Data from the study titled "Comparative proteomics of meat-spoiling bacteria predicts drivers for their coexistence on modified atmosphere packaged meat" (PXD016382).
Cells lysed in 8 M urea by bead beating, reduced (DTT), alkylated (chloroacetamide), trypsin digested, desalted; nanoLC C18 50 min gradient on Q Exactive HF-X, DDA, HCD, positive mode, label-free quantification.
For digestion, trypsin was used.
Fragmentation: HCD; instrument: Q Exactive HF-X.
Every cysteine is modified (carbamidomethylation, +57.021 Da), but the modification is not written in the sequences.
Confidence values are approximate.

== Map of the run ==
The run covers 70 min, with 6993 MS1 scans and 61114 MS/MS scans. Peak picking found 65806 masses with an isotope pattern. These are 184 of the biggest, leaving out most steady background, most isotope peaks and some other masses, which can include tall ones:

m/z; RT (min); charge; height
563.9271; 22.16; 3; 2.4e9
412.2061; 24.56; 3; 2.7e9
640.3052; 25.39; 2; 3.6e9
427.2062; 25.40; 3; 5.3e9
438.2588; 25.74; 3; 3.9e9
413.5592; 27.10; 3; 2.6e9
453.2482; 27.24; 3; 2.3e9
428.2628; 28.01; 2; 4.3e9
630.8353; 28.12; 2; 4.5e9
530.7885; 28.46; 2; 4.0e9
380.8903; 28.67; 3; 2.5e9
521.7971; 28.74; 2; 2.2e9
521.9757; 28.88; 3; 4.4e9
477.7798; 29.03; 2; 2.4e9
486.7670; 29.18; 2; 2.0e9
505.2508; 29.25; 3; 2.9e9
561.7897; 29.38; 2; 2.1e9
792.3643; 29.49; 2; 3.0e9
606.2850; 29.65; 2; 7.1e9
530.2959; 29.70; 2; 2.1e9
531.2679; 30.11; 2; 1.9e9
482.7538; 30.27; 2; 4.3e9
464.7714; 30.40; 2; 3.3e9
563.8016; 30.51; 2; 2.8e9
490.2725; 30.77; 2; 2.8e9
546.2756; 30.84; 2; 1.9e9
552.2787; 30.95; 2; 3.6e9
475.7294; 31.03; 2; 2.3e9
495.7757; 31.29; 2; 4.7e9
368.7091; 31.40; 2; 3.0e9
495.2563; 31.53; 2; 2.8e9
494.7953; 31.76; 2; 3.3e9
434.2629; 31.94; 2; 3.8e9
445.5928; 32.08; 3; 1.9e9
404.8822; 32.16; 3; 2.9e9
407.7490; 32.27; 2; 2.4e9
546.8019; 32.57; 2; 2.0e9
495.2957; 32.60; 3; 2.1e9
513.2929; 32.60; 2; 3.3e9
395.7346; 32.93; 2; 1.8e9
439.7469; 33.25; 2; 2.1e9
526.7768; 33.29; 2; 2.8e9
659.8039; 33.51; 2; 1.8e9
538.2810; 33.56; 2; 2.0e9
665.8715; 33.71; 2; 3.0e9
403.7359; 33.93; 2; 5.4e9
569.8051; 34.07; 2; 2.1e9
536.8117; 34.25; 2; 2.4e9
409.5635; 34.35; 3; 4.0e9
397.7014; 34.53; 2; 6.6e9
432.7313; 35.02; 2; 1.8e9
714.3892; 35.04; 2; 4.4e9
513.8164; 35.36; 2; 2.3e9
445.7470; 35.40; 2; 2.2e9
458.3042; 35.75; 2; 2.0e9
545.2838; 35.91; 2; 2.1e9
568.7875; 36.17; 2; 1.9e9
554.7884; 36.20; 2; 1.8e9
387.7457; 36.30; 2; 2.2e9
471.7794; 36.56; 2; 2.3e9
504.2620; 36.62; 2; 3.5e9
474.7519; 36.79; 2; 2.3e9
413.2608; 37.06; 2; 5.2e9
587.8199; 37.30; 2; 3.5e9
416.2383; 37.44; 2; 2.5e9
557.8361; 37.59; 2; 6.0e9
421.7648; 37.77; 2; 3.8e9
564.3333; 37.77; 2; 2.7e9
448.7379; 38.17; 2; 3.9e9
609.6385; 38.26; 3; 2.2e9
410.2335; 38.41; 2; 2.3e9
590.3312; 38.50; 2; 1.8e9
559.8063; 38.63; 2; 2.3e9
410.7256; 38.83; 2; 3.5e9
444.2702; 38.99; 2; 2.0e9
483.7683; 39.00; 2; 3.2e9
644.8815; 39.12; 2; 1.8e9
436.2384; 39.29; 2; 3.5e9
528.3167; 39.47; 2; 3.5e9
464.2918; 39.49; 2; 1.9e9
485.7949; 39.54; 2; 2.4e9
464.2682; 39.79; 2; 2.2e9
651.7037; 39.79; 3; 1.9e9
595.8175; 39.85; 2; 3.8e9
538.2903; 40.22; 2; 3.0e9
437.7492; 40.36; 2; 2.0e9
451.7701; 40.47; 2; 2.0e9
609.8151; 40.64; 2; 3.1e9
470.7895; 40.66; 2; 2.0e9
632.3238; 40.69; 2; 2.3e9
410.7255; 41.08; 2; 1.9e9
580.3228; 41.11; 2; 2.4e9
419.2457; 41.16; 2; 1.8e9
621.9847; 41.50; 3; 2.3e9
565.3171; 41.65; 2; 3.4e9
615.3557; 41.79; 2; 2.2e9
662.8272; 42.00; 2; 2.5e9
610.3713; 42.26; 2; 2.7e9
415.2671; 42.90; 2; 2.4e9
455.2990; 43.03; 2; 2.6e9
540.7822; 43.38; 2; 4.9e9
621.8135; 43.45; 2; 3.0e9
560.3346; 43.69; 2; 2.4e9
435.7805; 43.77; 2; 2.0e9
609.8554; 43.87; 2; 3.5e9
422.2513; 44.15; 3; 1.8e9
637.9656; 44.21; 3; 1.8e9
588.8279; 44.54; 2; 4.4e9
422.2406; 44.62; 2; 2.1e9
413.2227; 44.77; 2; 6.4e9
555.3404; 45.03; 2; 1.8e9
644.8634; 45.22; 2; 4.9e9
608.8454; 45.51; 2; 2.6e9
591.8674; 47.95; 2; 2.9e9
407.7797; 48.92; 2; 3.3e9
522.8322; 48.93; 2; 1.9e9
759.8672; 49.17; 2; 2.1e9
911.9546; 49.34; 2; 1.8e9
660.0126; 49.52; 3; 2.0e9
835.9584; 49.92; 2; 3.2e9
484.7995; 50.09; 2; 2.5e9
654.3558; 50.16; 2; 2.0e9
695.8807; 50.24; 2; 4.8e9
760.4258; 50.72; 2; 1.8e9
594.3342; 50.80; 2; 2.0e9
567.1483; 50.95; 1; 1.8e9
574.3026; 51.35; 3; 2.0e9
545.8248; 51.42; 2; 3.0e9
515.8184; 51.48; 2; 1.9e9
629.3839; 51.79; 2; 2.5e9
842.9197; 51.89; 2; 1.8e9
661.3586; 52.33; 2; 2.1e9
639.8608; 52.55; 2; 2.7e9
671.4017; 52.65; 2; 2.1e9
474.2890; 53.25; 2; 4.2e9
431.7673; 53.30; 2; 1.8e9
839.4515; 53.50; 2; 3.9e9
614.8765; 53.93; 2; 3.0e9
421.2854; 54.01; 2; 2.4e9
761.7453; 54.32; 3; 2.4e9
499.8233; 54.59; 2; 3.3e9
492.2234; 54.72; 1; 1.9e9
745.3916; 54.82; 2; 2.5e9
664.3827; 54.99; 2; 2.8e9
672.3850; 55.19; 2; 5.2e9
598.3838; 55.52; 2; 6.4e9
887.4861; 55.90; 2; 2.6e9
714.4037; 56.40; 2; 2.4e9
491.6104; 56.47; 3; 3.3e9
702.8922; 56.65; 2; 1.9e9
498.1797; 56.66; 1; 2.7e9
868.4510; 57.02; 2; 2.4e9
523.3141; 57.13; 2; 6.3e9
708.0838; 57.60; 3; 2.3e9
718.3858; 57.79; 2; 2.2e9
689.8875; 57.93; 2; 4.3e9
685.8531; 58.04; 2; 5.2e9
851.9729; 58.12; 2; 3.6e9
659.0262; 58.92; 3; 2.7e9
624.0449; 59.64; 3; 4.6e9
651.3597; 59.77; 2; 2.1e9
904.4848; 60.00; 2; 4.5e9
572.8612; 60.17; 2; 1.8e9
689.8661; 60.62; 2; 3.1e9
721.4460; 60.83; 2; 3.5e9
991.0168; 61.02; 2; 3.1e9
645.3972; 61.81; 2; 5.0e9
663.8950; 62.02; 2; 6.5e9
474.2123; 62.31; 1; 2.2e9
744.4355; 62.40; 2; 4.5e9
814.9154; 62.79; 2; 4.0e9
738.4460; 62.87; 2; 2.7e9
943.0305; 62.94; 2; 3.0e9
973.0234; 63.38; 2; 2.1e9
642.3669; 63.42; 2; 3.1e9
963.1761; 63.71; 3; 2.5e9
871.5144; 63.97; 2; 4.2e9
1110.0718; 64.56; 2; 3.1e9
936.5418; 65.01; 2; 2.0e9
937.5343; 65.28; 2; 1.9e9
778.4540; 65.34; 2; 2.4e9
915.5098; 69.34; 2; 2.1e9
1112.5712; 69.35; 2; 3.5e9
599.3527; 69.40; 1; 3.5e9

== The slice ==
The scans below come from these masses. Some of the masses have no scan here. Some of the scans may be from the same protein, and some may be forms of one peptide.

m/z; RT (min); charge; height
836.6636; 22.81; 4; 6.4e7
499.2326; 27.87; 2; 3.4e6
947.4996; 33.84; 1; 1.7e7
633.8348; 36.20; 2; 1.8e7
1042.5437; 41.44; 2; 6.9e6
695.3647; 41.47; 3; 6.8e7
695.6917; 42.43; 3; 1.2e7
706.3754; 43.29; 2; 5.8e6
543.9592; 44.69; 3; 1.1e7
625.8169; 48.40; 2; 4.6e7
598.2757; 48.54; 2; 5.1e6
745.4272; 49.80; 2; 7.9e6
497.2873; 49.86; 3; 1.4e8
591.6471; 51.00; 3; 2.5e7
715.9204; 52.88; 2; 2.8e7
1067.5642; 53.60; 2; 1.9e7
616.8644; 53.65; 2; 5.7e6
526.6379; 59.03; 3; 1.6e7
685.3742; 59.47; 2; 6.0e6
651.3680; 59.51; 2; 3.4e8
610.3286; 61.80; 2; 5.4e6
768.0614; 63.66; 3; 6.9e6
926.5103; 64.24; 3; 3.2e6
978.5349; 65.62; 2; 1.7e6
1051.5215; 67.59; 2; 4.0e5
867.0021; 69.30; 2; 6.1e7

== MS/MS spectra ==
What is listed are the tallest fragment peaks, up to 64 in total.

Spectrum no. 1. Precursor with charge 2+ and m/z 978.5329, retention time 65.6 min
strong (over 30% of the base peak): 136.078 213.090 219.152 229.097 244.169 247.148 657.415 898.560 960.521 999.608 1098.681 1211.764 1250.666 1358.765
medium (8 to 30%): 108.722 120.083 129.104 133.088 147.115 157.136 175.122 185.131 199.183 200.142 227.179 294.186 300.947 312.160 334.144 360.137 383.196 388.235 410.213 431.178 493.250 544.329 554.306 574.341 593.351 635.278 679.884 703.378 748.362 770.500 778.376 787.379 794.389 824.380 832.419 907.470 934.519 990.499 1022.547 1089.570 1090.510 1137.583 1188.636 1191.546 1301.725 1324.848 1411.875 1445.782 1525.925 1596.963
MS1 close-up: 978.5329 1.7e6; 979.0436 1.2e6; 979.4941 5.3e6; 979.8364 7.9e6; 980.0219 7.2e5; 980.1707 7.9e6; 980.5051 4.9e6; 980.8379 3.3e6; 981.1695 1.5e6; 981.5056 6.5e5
Rank 1: FVYTSPDLVNNIWIFK - 0.99
Ion assignments: 120.083 -> imm F, 129.104 -> y1-H2O+, 136.078 -> imm Y, 147.115 -> y1+, 219.152 -> a2+, 247.148 -> b2+, 294.186 -> y2+, 410.213 -> b3+, 493.250 -> b4-H2O+, 593.351 -> y4+, 679.884 -> y11++, 934.519 -> y7+, 1022.547 -> b9+, 1358.765 -> y11+, 1445.782 -> y12+
Apparently also in the isolation window: NNMANSLLVTGAILGVNVR (2+, m/z 978.55): 175.122 -> y1+, 229.097 -> b2+, 360.137 -> b3+, 388.235 -> y3+, 431.178 -> b4+, 544.329 -> y5+, 657.415 -> y6+, 770.500 -> y7+, 898.560 -> y9+, 999.608 -> y10+, 1098.681 -> y11+, 1211.764 -> y12+, 1324.848 -> y13+, 1411.875 -> y14+, 1525.925 -> y15+, 1596.963 -> y16+

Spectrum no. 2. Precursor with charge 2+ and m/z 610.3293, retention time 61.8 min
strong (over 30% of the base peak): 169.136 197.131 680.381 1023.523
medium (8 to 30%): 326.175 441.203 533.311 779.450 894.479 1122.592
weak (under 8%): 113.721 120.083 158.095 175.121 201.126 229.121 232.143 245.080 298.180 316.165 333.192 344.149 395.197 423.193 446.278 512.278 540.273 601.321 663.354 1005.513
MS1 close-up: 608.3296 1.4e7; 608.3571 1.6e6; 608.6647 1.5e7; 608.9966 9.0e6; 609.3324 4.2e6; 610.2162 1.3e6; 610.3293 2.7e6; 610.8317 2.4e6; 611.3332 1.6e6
Rank 1: unidentified

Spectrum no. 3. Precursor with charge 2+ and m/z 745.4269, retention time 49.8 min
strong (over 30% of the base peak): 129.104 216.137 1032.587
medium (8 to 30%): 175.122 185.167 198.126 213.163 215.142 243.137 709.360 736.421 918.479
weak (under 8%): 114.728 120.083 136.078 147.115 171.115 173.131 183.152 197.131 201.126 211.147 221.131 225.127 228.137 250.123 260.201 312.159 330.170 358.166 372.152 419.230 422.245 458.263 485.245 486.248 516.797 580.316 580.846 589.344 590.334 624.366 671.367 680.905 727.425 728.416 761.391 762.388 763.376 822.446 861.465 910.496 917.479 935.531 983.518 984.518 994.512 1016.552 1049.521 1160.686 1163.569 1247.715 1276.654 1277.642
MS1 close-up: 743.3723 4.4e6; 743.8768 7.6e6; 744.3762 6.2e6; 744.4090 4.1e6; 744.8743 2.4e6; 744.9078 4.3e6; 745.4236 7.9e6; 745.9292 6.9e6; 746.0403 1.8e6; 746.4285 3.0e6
Rank 1: ELSKPLIEYIER - 0.99
Ion assignments: 136.078 -> imm Y, 173.131 -> int LS-CO, 175.122 -> y1+, 183.152 -> int PL-CO, 198.126 -> int SK-H2O, 201.126 -> int LS, 211.147 -> int PL, 215.142 -> a2+, 216.137 -> int SK, 225.127 -> b2-H2O+, 243.137 -> b2+, 312.159 -> b3-H2O+, 330.170 -> b3+, 458.263 -> b4+, 516.797 -> y8++, 580.316 -> y4+, 580.846 -> y9++, 624.366 -> y10++, 680.905 -> y11++, 709.360 -> y5+, 736.421 -> parent-H2O++, 822.446 -> y6+, 935.531 -> y7+, 1032.587 -> y8+, 1160.686 -> y9+, 1247.715 -> y10+
Apparently also in the isolation window: IVINMGVGDAVSNAK (2+, m/z 744.41): 147.115 -> y1+, 213.163 -> b2+, 419.230 -> y4+, 727.425 -> b7+, 761.391 -> y8+, 917.479 -> y10+

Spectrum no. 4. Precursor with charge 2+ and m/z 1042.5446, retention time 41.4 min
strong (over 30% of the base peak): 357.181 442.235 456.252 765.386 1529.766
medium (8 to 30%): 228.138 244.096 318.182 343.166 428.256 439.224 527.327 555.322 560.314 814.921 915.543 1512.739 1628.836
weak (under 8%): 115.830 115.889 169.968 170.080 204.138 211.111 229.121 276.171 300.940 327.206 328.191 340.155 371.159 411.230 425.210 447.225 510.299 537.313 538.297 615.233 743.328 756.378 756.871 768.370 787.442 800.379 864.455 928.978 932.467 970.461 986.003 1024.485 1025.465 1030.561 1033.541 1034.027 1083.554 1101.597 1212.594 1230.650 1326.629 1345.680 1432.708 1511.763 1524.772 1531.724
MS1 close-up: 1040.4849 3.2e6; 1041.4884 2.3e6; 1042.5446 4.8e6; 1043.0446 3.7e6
Rank 1: INEVVPSDEADKNILENGK - 0.99
Ion assignments: 204.138 -> y2+, 211.111 -> b2-NH3+, 228.138 -> b2+, 229.121 -> int EV, 244.096 -> int NE, 318.182 -> y3+, 328.191 -> int EVV, 340.155 -> b3-NH3+, 343.166 -> int NEV, 357.181 -> b3+, 428.256 -> a4+, 439.224 -> b4-NH3+, 442.235 -> int NEVV, 447.225 -> y4+, 456.252 -> b4+, 527.327 -> a5+, 537.313 -> b5-H2O+, 538.297 -> b5-NH3+, 555.322 -> b5+, 560.314 -> y5+, 615.233 -> int PSDEAD, 756.378 -> y14-H2O++, 756.871 -> y14-NH3++, 765.386 -> y14++, 787.442 -> y7+, 814.921 -> y15++, 864.455 -> y16++, 915.543 -> y8+, 928.978 -> y17++, 932.467 -> b17-NH3++, 986.003 -> y18++, 1030.561 -> y9+, 1033.541 -> parent-H2O++, 1034.027 -> parent-NH3++, 1101.597 -> y10+, 1230.650 -> y11+, 1345.680 -> y12+, 1432.708 -> y13+, 1511.763 -> y14-H2O+, 1512.739 -> y14-NH3+, 1524.772 -> b14+, 1529.766 -> y14+, 1628.836 -> y15+

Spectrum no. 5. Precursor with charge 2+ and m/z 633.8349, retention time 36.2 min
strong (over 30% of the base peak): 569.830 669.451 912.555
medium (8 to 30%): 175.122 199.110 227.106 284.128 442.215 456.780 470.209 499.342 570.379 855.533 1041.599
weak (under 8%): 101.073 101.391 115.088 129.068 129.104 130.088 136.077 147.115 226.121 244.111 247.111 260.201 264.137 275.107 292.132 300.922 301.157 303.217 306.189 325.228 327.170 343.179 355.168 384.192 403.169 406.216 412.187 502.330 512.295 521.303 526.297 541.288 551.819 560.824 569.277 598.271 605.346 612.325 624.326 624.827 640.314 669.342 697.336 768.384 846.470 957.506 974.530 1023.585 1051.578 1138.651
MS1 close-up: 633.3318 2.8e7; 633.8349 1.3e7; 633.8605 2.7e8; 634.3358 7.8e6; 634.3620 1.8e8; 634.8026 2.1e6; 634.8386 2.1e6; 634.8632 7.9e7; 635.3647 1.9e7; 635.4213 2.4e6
Rank 1: QYQSQEELLK selected as M+1 - 0.80 / another sequence or form - 0.20
Ion assignments: 101.073 -> a1+, 129.104 -> y1-H2O+, 130.088 -> y1-NH3+, 136.077 -> imm Y, 147.115 -> y1+, 260.201 -> y2+, 264.137 -> a2+, 275.107 -> b2-NH3+, 292.132 -> b2+, 403.169 -> b3-NH3+, 502.330 -> y4+, 624.326 -> parent-H2O++, 624.827 -> parent-H2O++ isotope, 846.470 -> y7+, 957.506 -> y8-NH3+, 974.530 -> y8+

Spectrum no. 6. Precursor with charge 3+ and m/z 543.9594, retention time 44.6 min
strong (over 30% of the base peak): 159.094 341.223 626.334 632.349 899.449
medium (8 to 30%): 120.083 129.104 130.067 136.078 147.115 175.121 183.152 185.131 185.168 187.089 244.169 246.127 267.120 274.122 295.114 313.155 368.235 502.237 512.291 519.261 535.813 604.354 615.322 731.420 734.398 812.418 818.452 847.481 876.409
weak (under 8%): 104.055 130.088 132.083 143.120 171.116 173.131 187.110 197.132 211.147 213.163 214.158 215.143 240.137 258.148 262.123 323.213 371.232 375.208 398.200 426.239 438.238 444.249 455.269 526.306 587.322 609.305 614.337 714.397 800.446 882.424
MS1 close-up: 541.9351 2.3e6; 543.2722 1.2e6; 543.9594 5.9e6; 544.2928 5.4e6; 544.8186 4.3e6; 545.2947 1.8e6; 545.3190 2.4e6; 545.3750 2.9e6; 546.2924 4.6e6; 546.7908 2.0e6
Rank 1: KEFNLVSWNGNPPK - 0.99
Ion assignments: 120.083 -> imm F, 129.104 -> y1-H2O+, 130.088 -> y1-NH3+, 147.115 -> y1+, 159.094 -> imm W, 171.116 -> y3++, 185.168 -> int LV-CO, 187.110 -> int VS, 213.163 -> int LV, 240.137 -> b2-H2O+, 244.169 -> y2+, 246.127 -> int SW-CO, 258.148 -> b2+, 262.123 -> int FN, 274.122 -> int SW, 323.213 -> y3-H2O+, 341.223 -> y3+, 375.208 -> int FNL, 398.200 -> y7-NH3++, 438.238 -> y4-NH3+, 455.269 -> y4+, 502.237 -> b4-NH3+, 512.291 -> y5+, 519.261 -> b4+, 604.354 -> a5+, 609.305 -> y6-NH3+, 614.337 -> b5-H2O+, 615.322 -> b5-NH3+, 626.334 -> y6+, 632.349 -> b5+, 714.397 -> b6-NH3+, 731.420 -> b6+, 800.446 -> b7-H2O+, 812.418 -> y7+, 818.452 -> b7+, 882.424 -> y8-NH3+, 899.449 -> y8+

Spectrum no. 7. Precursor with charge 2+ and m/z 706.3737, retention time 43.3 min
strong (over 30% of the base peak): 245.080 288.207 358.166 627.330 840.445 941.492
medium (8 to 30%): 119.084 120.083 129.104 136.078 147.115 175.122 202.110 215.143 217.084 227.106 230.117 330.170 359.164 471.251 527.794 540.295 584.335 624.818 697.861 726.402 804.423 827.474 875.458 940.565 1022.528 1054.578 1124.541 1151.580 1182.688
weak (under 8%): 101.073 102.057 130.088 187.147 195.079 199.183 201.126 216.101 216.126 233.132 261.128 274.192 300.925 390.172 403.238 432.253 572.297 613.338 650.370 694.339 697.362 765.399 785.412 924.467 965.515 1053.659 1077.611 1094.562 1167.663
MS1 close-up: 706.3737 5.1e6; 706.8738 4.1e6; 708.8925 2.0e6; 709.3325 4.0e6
Rank 1: DELITNVSHDIR - 0.99
Ion assignments: 102.057 -> imm E, 175.122 -> y1+, 187.147 -> int IT-CO, 215.143 -> int IT, 216.101 -> int TN, 217.084 -> a2+, 245.080 -> b2+, 288.207 -> y2+, 330.170 -> a3+, 358.166 -> b3+, 403.238 -> y3+, 471.251 -> b4+, 527.794 -> y9++, 540.295 -> y4+, 572.297 -> b5+, 584.335 -> y10++, 627.330 -> y5+, 697.362 -> parent-H2O++, 697.861 -> parent-NH3++, 726.402 -> y6+, 785.412 -> b7+, 840.445 -> y7+, 924.467 -> y8-NH3+, 941.492 -> y8+, 1054.578 -> y9+, 1124.541 -> b10+, 1167.663 -> y10+
Apparently also in the isolation window: YPEFATEEGQLK (2+, m/z 706.35): 147.115 -> y1+, 261.128 -> b2+, 390.172 -> b3+, 804.423 -> y7+, 875.458 -> y8+, 1022.528 -> y9+, 1151.580 -> y10+

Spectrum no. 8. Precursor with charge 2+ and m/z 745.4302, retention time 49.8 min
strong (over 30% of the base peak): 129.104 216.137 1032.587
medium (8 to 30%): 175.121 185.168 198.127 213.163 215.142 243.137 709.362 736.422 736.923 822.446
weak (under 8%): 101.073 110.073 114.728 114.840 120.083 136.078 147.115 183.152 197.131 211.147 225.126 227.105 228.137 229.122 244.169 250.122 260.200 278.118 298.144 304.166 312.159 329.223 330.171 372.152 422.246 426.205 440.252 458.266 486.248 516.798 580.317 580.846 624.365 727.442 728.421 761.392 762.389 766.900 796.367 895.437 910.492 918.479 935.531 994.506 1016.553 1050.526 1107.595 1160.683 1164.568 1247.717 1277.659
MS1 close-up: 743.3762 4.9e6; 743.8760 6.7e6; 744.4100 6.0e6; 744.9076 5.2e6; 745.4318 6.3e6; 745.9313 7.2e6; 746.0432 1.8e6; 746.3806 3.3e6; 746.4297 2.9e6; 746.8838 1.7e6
Same precursor as scan 3 and at about the same time. Recurring here: that scan's y6+, y7+, y8+, y8++, y9+, y9++, y10+ and y10++.
Rank 1: ELSKPLIEYIER - 0.99
Ion assignments: 136.078 -> imm Y, 175.121 -> y1+, 183.152 -> int PL-CO, 198.127 -> int SK-H2O, 211.147 -> int PL, 215.142 -> a2+, 216.137 -> int SK, 225.126 -> b2-H2O+, 243.137 -> b2+, 304.166 -> y2+, 312.159 -> b3-H2O+, 329.223 -> int LSK, 330.171 -> b3+, 440.252 -> b4-H2O+, 458.266 -> b4+, 516.798 -> y8++, 580.317 -> y4+, 580.846 -> y9++, 624.365 -> y10++, 709.362 -> y5+, 736.422 -> parent-H2O++, 736.923 -> parent-H2O++ isotope, 822.446 -> y6+, 935.531 -> y7+, 1032.587 -> y8+, 1160.683 -> y9+, 1247.717 -> y10+
Apparently also in the isolation window: GAIDFEAPEAQIVVDENGHPK (3+, m/z 746.04): 147.115 -> y1+, 244.169 -> y2+, 796.367 -> y7+, 895.437 -> y8+, 994.506 -> y9+, 1107.595 -> y10+

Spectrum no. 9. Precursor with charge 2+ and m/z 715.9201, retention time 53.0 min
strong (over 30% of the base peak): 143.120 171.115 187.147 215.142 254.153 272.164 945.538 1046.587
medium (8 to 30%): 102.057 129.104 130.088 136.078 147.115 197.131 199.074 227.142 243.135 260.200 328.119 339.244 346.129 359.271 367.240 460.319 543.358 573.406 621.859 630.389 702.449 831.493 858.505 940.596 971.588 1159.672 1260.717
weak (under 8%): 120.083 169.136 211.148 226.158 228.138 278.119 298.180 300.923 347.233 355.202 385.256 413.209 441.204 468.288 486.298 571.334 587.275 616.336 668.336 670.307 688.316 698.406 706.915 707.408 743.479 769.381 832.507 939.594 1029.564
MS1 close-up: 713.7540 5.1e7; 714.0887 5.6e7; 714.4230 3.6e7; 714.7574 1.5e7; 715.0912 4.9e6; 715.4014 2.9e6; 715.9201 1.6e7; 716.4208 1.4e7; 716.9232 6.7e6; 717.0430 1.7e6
Rank 1: GLTLTNEEITVLK - 0.99
Ion assignments: 102.057 -> imm E, 129.104 -> y1-H2O+, 130.088 -> y1-NH3+, 143.120 -> a2+, 147.115 -> y1+, 171.115 -> b2+, 187.147 -> int LT-CO, 197.131 -> int LT-H2O, 215.142 -> int LT, 243.135 -> int EI, 254.153 -> b3-H2O+, 260.200 -> y2+, 272.164 -> b3+, 359.271 -> y3+, 367.240 -> b4-H2O+, 460.319 -> y4+, 468.288 -> b5-H2O+, 486.298 -> b5+, 571.334 -> y10-H2O++, 573.406 -> y5+, 621.859 -> y11-H2O++, 702.449 -> y6+, 706.915 -> parent-H2O++, 707.408 -> parent-NH3++, 831.493 -> y7+, 945.538 -> y8+, 1029.564 -> y9-NH3+, 1046.587 -> y9+, 1159.672 -> y10+, 1260.717 -> y11+
Apparently also in the isolation window: ESEILDISPVTVK (2+, m/z 715.40): 346.129 -> b3+, 347.233 -> y3+, 543.358 -> y5+, 630.389 -> y6+, 743.479 -> y7+, 858.505 -> y8+, 971.588 -> y9+

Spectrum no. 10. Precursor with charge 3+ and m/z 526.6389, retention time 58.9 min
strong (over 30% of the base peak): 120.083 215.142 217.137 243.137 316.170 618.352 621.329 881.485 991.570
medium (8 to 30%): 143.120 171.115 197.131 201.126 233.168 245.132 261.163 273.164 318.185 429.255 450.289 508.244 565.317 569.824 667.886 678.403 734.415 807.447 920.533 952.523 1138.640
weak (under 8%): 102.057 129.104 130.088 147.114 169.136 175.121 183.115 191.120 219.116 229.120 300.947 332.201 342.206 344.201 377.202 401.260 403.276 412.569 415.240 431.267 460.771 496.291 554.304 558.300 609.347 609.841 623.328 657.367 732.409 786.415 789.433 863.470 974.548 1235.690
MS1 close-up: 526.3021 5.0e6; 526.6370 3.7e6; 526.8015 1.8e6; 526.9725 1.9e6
Rank 1: IEVPFALELDRFK selected as M+1 - 0.99
Ion assignments: 102.057 -> imm E, 120.083 -> imm F, 129.104 -> y1-H2O+, 130.088 -> y1-NH3+, 147.114 -> y1+, 169.136 -> int VP-CO, 191.120 -> int FA-CO, 197.131 -> int VP, 201.126 -> int EV-CO, 215.142 -> a2+, 217.137 -> y3-NH3++, 219.116 -> int FA, 229.120 -> int EV, 243.137 -> b2+, 245.132 -> int PF, 316.170 -> int PFA, 332.201 -> int FAL, 342.206 -> b3+, 344.201 -> int VPF, 412.569 -> y10+++, 415.240 -> int VPFA, 429.255 -> int PFAL, 450.289 -> y3+, 460.771 -> y7++, 496.291 -> y8++, 558.300 -> int PFALE, 565.317 -> y4+, 569.824 -> y9++, 609.347 -> y10-H2O++, 609.841 -> y10-NH3++, 618.352 -> y10++, 657.367 -> b6+, 667.886 -> y11++, 678.403 -> y5+, 732.409 -> y12++, 789.433 -> y6-H2O+, 807.447 -> y6+, 881.485 -> b8-H2O+, 920.533 -> y7+, 974.548 -> y8-NH3+, 991.570 -> y8+, 1138.640 -> y9+, 1235.690 -> y10+

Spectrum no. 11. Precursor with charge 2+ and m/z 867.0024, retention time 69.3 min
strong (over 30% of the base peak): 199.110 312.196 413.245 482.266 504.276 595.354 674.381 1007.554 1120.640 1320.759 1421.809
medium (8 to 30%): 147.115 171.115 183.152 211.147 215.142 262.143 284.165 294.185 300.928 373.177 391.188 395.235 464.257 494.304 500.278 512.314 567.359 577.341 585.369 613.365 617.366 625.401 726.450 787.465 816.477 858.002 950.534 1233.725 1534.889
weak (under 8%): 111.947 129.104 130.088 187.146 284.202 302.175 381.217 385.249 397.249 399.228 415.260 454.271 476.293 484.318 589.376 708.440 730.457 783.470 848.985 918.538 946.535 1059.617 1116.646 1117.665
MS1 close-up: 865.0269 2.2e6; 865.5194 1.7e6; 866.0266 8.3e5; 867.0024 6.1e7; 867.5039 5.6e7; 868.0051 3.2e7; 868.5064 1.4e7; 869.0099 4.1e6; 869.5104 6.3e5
Rank 1: TPLTSIIGYLGLIEDK - 0.99
Ion assignments: 129.104 -> y1-H2O+, 130.088 -> y1-NH3+, 147.115 -> y1+, 171.115 -> a2+, 183.152 -> int PL-CO, 187.146 -> int LT-CO, 199.110 -> b2+, 211.147 -> int PL, 215.142 -> int LT, 262.143 -> y2+, 284.165 -> int LTS-H2O, 284.202 -> a3+, 294.185 -> b3-H2O+, 302.175 -> int LTS, 312.196 -> b3+, 373.177 -> y3-H2O+, 385.249 -> a4+, 391.188 -> y3+, 395.235 -> b4-H2O+, 399.228 -> int PLTS, 413.245 -> b4+, 415.260 -> int LTSI, 482.266 -> b5-H2O+, 500.278 -> b5+, 504.276 -> y4+, 512.314 -> int PLTSI, 585.369 -> a6+, 595.354 -> b6-H2O+, 613.365 -> b6+, 617.366 -> y11++, 625.401 -> int PLTSII, 674.381 -> y6+, 708.440 -> b7-H2O+, 726.450 -> b7+, 783.470 -> b8+, 787.465 -> y7+, 816.477 -> y15++, 858.002 -> parent-H2O++, 918.538 -> a9+, 946.535 -> b9+, 950.534 -> y8+, 1007.554 -> y9+, 1059.617 -> b10+, 1116.646 -> b11+, 1120.640 -> y10+, 1233.725 -> y11+, 1320.759 -> y12+, 1421.809 -> y13+, 1534.889 -> y14+

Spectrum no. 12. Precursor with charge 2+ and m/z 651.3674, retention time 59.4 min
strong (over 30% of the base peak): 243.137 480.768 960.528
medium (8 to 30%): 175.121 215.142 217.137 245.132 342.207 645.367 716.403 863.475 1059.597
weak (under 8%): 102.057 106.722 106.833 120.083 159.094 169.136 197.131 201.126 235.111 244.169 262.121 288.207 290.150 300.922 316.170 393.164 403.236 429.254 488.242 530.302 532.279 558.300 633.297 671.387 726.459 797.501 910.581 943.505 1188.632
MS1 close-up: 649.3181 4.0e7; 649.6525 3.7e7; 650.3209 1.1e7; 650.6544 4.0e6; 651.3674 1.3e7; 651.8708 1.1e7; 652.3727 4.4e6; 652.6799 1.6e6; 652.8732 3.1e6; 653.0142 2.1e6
Rank 1: IEVPFALELDR - 0.99
Ion assignments: 102.057 -> imm E, 120.083 -> imm F, 169.136 -> int VP-CO, 175.121 -> y1+, 197.131 -> int VP, 215.142 -> a2+, 217.137 -> int PF-CO, 243.137 -> b2+, 245.132 -> int PF, 290.150 -> y2+, 316.170 -> int PFA, 342.207 -> b3+, 403.236 -> y3+, 429.254 -> int PFAL, 480.768 -> y8++, 530.302 -> y9++, 532.279 -> y4+, 558.300 -> int PFALE, 645.367 -> y5+, 671.387 -> int PFALEL, 716.403 -> y6+, 863.475 -> y7+, 943.505 -> y8-NH3+, 960.528 -> y8+, 1059.597 -> y9+, 1188.632 -> y10+

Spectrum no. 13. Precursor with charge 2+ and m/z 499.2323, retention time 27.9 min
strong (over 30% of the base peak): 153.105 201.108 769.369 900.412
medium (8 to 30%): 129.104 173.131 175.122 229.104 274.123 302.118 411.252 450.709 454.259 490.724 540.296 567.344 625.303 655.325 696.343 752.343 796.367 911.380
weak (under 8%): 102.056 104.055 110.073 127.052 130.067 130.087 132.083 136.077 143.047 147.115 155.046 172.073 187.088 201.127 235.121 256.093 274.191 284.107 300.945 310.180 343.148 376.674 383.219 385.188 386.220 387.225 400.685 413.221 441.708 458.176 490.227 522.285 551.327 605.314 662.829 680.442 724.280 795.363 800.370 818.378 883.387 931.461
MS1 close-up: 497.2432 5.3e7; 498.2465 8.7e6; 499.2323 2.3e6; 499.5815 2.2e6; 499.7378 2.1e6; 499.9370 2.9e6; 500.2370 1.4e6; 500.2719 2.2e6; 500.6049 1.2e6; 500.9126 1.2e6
Rank 1: DWAPDHEK - 0.90
Ion assignments: 102.056 -> imm E, 110.073 -> imm H, 129.104 -> y1-H2O+, 130.087 -> y1-NH3+, 147.115 -> y1+, 274.123 -> a2+, 284.107 -> b2-H2O+, 302.118 -> b2+, 413.221 -> y3+, 490.227 -> parent-H2O++, 625.303 -> y5+, 696.343 -> y6+
Apparently also in the isolation window: ERSDQTTIIAAHR (3+, m/z 499.94): 175.122 -> y1+, 383.219 -> y3+, 454.259 -> y4+, 567.344 -> y5+, 818.378 -> b7+, 931.461 -> b8+

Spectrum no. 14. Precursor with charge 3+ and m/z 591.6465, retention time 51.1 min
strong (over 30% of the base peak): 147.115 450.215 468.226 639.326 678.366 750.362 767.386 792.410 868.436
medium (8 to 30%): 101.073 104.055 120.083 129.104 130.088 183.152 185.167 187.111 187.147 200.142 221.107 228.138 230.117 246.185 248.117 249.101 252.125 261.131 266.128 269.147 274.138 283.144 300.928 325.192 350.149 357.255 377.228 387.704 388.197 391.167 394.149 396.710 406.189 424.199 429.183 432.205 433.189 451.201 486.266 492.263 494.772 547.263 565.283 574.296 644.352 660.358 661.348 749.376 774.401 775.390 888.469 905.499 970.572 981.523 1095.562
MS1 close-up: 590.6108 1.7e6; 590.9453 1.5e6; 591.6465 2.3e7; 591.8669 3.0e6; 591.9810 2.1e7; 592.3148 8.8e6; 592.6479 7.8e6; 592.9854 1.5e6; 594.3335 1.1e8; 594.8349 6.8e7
Rank 1: QHTTPLNLTQFDMVK - 0.99
Ion assignments: 101.073 -> a1+, 104.055 -> imm M, 120.083 -> imm F, 129.104 -> y1-H2O+, 130.088 -> y1-NH3+, 147.115 -> y1+, 200.142 -> int LN-CO, 228.138 -> int LN, 230.117 -> int TQ, 246.185 -> y2+, 248.117 -> b2-H2O+, 249.101 -> b2-NH3+, 266.128 -> b2+, 274.138 -> b5-H2O++, 283.144 -> b5++, 325.192 -> int PLN, 350.149 -> b3-NH3+, 377.228 -> y3+, 387.704 -> b7-H2O++, 388.197 -> b7-NH3++, 391.167 -> int QFD, 394.149 -> int FDM, 396.710 -> b7++, 450.215 -> b4-H2O+, 451.201 -> b4-NH3+, 468.226 -> b4+, 494.772 -> b9-H2O++, 565.283 -> b5+, 639.326 -> y5+, 644.352 -> y11-H2O++, 660.358 -> b6-H2O+, 678.366 -> b6+, 749.376 -> y6-H2O+, 750.362 -> y6-NH3+, 767.386 -> y6+, 774.401 -> b7-H2O+, 775.390 -> b7-NH3+, 792.410 -> b7+, 868.436 -> y7+, 888.469 -> b8-NH3+, 905.499 -> b8+, 981.523 -> y8+, 1095.562 -> y9+

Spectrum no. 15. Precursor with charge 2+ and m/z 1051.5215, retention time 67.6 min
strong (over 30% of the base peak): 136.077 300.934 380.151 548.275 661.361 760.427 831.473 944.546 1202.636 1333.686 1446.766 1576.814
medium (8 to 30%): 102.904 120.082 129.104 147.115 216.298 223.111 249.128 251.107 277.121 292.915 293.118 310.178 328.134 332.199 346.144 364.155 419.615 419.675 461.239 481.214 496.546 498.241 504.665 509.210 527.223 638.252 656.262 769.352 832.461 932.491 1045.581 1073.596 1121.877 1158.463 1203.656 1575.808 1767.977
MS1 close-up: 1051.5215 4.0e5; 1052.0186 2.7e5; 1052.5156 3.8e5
Rank 1: EFSYEIMEEIAVLSENAK - 0.99
Ion assignments: 120.082 -> imm F, 129.104 -> y1-H2O+, 136.077 -> imm Y, 147.115 -> y1+, 223.111 -> int SY-CO, 249.128 -> a2+, 251.107 -> int SY, 277.121 -> b2+, 293.118 -> int YE, 332.199 -> y3+, 346.144 -> b3-H2O+, 364.155 -> b3+, 380.151 -> int SYE, 461.239 -> y4+, 509.210 -> b4-H2O+, 527.223 -> b4+, 548.275 -> y5+, 638.252 -> b5-H2O+, 656.262 -> b5+, 661.361 -> y6+, 760.427 -> y7+, 769.352 -> b6+, 831.473 -> y8+, 944.546 -> y9+, 1073.596 -> y10+, 1158.463 -> b9+, 1202.636 -> y11+, 1333.686 -> y12+, 1446.766 -> y13+, 1575.808 -> y14+, 1576.814 -> y14+ isotope

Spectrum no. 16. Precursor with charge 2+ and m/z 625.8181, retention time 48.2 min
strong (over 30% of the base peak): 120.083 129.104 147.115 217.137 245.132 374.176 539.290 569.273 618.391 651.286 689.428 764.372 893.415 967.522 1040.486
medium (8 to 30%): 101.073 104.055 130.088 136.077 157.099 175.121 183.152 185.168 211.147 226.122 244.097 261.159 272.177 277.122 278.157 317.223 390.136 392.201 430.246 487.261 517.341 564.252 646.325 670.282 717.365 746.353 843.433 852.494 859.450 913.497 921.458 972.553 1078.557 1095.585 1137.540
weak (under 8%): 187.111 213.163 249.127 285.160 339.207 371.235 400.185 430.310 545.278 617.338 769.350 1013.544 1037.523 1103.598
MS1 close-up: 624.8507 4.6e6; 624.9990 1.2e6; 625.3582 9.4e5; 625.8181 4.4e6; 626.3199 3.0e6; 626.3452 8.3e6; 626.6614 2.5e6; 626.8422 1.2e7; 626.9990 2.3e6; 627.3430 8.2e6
Rank 1: IPFELSGDMNK - 0.99
Ion assignments: 104.055 -> imm M, 120.083 -> imm F, 129.104 -> y1-H2O+, 130.088 -> y1-NH3+, 147.115 -> y1+, 183.152 -> a2+, 211.147 -> b2+, 261.159 -> y2+, 374.176 -> y7-NH3++, 392.201 -> y3+, 487.261 -> b4+, 564.252 -> y5+, 569.273 -> y10++, 651.286 -> y6+, 764.372 -> y7+, 893.415 -> y8+, 1040.486 -> y9+, 1137.540 -> y10+

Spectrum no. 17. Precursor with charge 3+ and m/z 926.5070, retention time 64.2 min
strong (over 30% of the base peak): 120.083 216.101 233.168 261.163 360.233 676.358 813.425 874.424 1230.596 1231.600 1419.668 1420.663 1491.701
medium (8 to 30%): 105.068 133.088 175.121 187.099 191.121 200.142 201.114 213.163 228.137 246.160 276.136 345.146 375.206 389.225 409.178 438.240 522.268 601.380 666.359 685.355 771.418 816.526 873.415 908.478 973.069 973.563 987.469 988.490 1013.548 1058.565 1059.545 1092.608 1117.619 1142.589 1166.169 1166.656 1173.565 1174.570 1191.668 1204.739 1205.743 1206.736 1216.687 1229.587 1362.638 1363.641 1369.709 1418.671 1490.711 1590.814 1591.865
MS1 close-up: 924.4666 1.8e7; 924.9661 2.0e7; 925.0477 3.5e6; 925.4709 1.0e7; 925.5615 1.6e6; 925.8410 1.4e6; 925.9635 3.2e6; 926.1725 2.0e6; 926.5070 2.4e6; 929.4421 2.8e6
Rank 1: SQETGGTGLGLAIAQ[Deamidated]SIVALHGGYIYAK selected as M+1 - 0.50 / SQETGGTGLGLAIAQSIVALHGGYIYAK selected as M+2 - 0.10 / another sequence or form - 0.40
Ion assignments for the leading candidate: 200.142 -> y2-H2O+, 216.101 -> b2+, 345.146 -> b3+, 771.418 -> y7+, 908.478 -> y8+, 973.563 -> y19++, 1092.608 -> y10+, 1166.169 -> y24++, 1191.668 -> y11+, 1216.687 -> y25++, 1591.865 -> y15+

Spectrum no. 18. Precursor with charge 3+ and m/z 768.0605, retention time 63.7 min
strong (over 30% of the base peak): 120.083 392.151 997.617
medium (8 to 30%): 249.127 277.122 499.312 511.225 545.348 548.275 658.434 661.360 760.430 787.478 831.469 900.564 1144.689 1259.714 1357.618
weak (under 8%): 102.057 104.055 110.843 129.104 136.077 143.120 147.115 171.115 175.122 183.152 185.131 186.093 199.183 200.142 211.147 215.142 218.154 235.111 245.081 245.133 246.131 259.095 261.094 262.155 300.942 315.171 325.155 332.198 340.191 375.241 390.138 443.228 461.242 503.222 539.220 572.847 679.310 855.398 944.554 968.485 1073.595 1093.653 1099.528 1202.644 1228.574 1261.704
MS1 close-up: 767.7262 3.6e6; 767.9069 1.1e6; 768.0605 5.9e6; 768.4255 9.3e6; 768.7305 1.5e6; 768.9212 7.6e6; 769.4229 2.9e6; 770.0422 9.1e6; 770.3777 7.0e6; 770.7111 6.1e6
Rank 1: AKEFSYEIMEEIAVLSENAK selected as M+1 - 0.99
Ion assignments: 102.057 -> imm E, 104.055 -> imm M, 120.083 -> imm F, 129.104 -> y1-H2O+, 136.077 -> imm Y, 147.115 -> y1+, 200.142 -> b2+, 218.154 -> y2+, 315.171 -> y3-NH3+, 332.198 -> y3+, 390.138 -> int MEE, 443.228 -> y4-H2O+, 461.242 -> y4+, 503.222 -> int EIME, 548.275 -> y5+, 661.360 -> y6+, 679.310 -> b11++, 760.430 -> y7+, 831.469 -> y8+, 855.398 -> b7+, 944.554 -> y9+, 968.485 -> b8+, 1073.595 -> y10+, 1099.528 -> b9+, 1202.644 -> y11+, 1228.574 -> b10+, 1357.618 -> b11+

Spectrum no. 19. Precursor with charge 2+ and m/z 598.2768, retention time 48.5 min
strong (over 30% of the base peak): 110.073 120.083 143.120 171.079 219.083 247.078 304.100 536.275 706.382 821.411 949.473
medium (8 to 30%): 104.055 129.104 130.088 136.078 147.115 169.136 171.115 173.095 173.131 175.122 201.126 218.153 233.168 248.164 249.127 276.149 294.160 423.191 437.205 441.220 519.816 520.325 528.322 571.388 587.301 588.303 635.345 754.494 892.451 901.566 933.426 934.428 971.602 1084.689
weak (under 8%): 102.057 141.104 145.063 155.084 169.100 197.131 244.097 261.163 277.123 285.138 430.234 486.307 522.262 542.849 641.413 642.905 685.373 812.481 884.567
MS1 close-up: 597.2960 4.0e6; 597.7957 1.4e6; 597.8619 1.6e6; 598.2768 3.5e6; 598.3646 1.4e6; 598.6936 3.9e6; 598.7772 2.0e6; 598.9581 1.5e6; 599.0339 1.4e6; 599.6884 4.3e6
Rank 1: DMGADAVVMMR - 0.99
Ion assignments: 104.055 -> imm M, 175.122 -> y1+, 219.083 -> a2+, 244.097 -> int GAD, 247.078 -> b2+, 304.100 -> b3+, 437.205 -> y3+, 536.275 -> y4+, 635.345 -> y5+, 706.382 -> y6+, 821.411 -> y7+, 892.451 -> y8+, 949.473 -> y9+
Apparently also in the isolation window: GVHFILPNGIK (2+, m/z 597.86): 147.115 -> y1+, 294.160 -> b3+, 528.322 -> y5+, 754.494 -> y7+, 901.566 -> y8+

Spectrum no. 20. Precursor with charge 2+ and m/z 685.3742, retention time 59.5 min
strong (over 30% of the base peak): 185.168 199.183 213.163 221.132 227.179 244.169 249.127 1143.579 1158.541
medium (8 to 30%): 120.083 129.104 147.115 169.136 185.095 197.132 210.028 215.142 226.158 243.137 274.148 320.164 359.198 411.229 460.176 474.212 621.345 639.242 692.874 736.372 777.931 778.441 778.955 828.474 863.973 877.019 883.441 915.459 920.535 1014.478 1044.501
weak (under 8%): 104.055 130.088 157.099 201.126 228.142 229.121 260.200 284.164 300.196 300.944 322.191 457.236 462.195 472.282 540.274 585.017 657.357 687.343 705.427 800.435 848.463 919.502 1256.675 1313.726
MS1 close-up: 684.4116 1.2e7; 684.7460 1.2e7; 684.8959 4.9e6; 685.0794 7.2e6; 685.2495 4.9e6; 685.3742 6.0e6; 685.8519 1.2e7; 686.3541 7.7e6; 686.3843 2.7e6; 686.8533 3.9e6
Rank 1: ILVEDLFEYTK - 0.99
Ion assignments: 120.083 -> imm F, 129.104 -> y1-H2O+, 130.088 -> y1-NH3+, 147.115 -> y1+, 199.183 -> a2+, 227.179 -> b2+, 411.229 -> y3+, 457.236 -> int LVED, 540.274 -> y4+, 687.343 -> y5+, 800.435 -> y6+, 915.459 -> y7+, 1044.501 -> y8+, 1143.579 -> y9+, 1256.675 -> y10+
Apparently also in the isolation window: VLGSMFDGIEFR (2+, m/z 685.85): 213.163 -> b2+, 322.191 -> y2+, 621.345 -> y5+, 736.372 -> y6+, 883.441 -> y7+, 1158.541 -> y10+

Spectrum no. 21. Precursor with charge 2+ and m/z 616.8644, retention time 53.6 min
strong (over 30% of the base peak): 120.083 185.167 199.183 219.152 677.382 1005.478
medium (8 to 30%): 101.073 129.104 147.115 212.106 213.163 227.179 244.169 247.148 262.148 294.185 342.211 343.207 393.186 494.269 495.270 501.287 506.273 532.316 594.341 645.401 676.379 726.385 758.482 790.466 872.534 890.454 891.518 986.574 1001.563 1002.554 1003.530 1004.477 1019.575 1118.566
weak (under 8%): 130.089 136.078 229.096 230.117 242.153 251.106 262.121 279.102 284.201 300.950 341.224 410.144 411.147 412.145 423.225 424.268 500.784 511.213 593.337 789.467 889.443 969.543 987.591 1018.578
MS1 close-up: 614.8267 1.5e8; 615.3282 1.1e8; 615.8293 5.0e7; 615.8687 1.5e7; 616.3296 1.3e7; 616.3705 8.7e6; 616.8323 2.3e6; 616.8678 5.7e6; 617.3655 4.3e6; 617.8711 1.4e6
Rank 1: VFNNLISNALK - 0.99
Ion assignments: 120.083 -> imm F, 129.104 -> y1-H2O+, 130.089 -> y1-NH3+, 147.115 -> y1+, 219.152 -> a2+, 247.148 -> b2+, 341.224 -> int NLI, 532.316 -> y5+, 645.401 -> y6+, 758.482 -> y7+, 872.534 -> y8+, 969.543 -> y9-NH3+, 986.574 -> y9+

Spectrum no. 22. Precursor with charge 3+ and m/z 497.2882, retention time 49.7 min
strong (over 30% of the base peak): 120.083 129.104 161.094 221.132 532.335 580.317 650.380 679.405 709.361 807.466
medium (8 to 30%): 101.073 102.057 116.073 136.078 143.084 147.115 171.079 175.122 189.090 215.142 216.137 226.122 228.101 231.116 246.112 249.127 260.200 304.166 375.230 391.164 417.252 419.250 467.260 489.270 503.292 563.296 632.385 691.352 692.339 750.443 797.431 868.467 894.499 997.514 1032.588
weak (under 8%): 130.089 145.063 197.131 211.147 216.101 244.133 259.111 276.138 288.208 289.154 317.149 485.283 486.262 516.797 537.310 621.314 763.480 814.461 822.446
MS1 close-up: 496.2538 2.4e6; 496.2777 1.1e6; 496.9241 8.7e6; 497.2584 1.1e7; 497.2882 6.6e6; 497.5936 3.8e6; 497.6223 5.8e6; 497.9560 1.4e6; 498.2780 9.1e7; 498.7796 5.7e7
The same neutral mass as scan 8, at another charge and at about the same time. Recurring here: that scan's y1+, y2+, y4+, y5+, y6+, y8+ and y8++.
Rank 1: ELSKPLIEYIER - 0.99
Ion assignments: 102.057 -> a1+, 136.078 -> imm Y, 175.122 -> y1+, 215.142 -> a2+, 304.166 -> y2+, 417.252 -> y3+, 516.797 -> y8++, 537.310 -> b5-H2O+, 563.296 -> y4-NH3+, 580.317 -> y4+, 691.352 -> y5-H2O+, 692.339 -> y5-NH3+, 709.361 -> y5+, 763.480 -> b7-H2O+, 822.446 -> y6+, 1032.588 -> y8+
Apparently also in the isolation window: TSGAFIMLR (2+, m/z 498.28): 189.090 -> b2+, 246.112 -> b3+, 288.208 -> y2+, 317.149 -> b4+, 419.250 -> y3+, 532.335 -> y4+, 679.405 -> y5+, 750.443 -> y6+, 807.466 -> y7+, 894.499 -> y8+

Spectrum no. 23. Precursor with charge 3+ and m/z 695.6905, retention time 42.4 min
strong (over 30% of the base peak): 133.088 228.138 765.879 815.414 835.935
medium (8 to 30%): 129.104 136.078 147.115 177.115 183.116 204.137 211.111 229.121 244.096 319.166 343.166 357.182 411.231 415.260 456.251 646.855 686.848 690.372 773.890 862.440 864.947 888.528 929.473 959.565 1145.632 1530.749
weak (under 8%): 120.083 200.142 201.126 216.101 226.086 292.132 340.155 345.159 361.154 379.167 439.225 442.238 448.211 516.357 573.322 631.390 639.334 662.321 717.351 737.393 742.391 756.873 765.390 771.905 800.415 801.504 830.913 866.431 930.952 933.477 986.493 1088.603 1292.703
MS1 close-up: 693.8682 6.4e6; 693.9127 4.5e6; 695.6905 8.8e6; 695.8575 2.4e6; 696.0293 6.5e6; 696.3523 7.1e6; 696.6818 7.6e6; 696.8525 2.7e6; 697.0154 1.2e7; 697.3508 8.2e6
Relative to scan 4, the neutral mass is about 0.98 Da heavier. The peaks in common include that scan's b2+, b3+, b4+ and y2+. Moved by the same mass, divided by the ion's charge: scan 4's y3+ to 319.166, y4+ to 448.211, y14+ to 1530.749, y14++ to 765.879, y15++ to 815.414.
Rank 1: INEVVPSDEADKNILEN[Deamidated]GK - 0.99
Ion assignments: 129.104 -> y1-H2O+, 147.115 -> y1+, 200.142 -> a2+, 201.126 -> int EV-CO, 204.137 -> y2+, 211.111 -> b2-NH3+, 216.101 -> int NE-CO, 226.086 -> int NE-H2O, 228.138 -> b2+, 229.121 -> int EV, 244.096 -> int NE, 319.166 -> y3+, 340.155 -> b3-NH3+, 343.166 -> int NEV, 357.182 -> b3+, 439.225 -> b4-NH3+, 442.238 -> int NEVV, 448.211 -> y4+, 456.251 -> b4+, 717.351 -> y13++, 756.873 -> y14-H2O++, 765.879 -> y14++, 815.414 -> y15++, 864.947 -> y16++, 929.473 -> y17++, 986.493 -> y18++, 1530.749 -> y14+

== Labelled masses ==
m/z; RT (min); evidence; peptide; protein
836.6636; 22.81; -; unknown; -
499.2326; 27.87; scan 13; DWAPDHEK; YdbC family protein (A0A2R8A0P0)
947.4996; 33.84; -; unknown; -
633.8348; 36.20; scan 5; QYQSQEELLK selected as M+1 (uncertain); histidine kinase (A0A2R8A407), if the peptide is right
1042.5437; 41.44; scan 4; INEVVPSDEADKNILENGK; DUF1149 domain-containing protein (A0A5F0N635)
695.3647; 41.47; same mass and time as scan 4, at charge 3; INEVVPSDEADKNILENGK; DUF1149 domain-containing protein (A0A5F0N635)
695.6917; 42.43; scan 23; INEVVPSDEADKNILEN[Deamidated]GK; DUF1149 domain-containing protein (A0A5F0N635)
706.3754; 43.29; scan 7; DELITNVSHDIR; histidine kinase (A0A2R8A407)
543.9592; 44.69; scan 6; KEFNLVSWNGNPPK; YdbC family protein (A0A2R8A0P0)
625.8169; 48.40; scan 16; IPFELSGDMNK; histidine kinase (A0A2R8A407)
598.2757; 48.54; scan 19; DMGADAVVMMR; UPF0145 protein MX635_02035 (A0AAW8R660)
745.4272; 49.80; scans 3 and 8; ELSKPLIEYIER; DUF1149 domain-containing protein (A0A5F0N635)
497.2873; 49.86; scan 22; ELSKPLIEYIER; DUF1149 domain-containing protein (A0A5F0N635)
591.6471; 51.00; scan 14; QHTTPLNLTQFDMVK; histidine kinase (A0A2R8A407)
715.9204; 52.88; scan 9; GLTLTNEEITVLK; YdbC family protein (A0A2R8A0P0)
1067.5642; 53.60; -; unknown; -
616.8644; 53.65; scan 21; VFNNLISNALK; histidine kinase (A0A2R8A407)
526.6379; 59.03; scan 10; IEVPFALELDRFK selected as M+1; DUF1149 domain-containing protein (A0A5F0N635)
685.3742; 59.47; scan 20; ILVEDLFEYTK; histidine kinase (A0A2R8A407)
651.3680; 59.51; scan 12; IEVPFALELDR; DUF1149 domain-containing protein (A0A5F0N635)
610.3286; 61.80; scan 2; unknown; -
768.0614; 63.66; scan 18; AKEFSYEIMEEIAVLSENAK selected as M+1; YdbC family protein (A0A2R8A0P0)
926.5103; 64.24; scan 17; SQETGGTGLGLAIAQ[Deamidated]SIVALHGGYIYAK selected as M+1 (only a guess); histidine kinase (A0A2R8A407), if the peptide is right
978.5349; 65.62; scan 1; FVYTSPDLVNNIWIFK; histidine kinase (A0A2R8A407)
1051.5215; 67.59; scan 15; EFSYEIMEEIAVLSENAK; YdbC family protein (A0A2R8A0P0)
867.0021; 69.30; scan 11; TPLTSIIGYLGLIEDK; histidine kinase (A0A2R8A407)

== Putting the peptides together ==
- Scans 1, 7, 11, 14, 16, 20 and 21: 7 peptides of histidine kinase (CKN69_02335, A0A2R8A407). These scans cover residues 36-51, 112-122, 149-176, 200-210, 213-227 and 268-278 of its 378 residues. Scans 5 and 17 may belong here too.
- Scans 3, 4, 8, 10, 12, 22 and 23: 4 peptides of DUF1149 domain-containing protein (CKN69_00755, A0A5F0N635). These scans cover residues 32-50, 54-66 and 94-105 of its 127 residues.
- Scans 6, 9, 13, 15 and 18: 5 peptides of YdbC family protein (CKN69_10895, A0A2R8A0P0). These scans cover residues 2-21, 25-38, 43-50 and 54-66 of its 72 residues.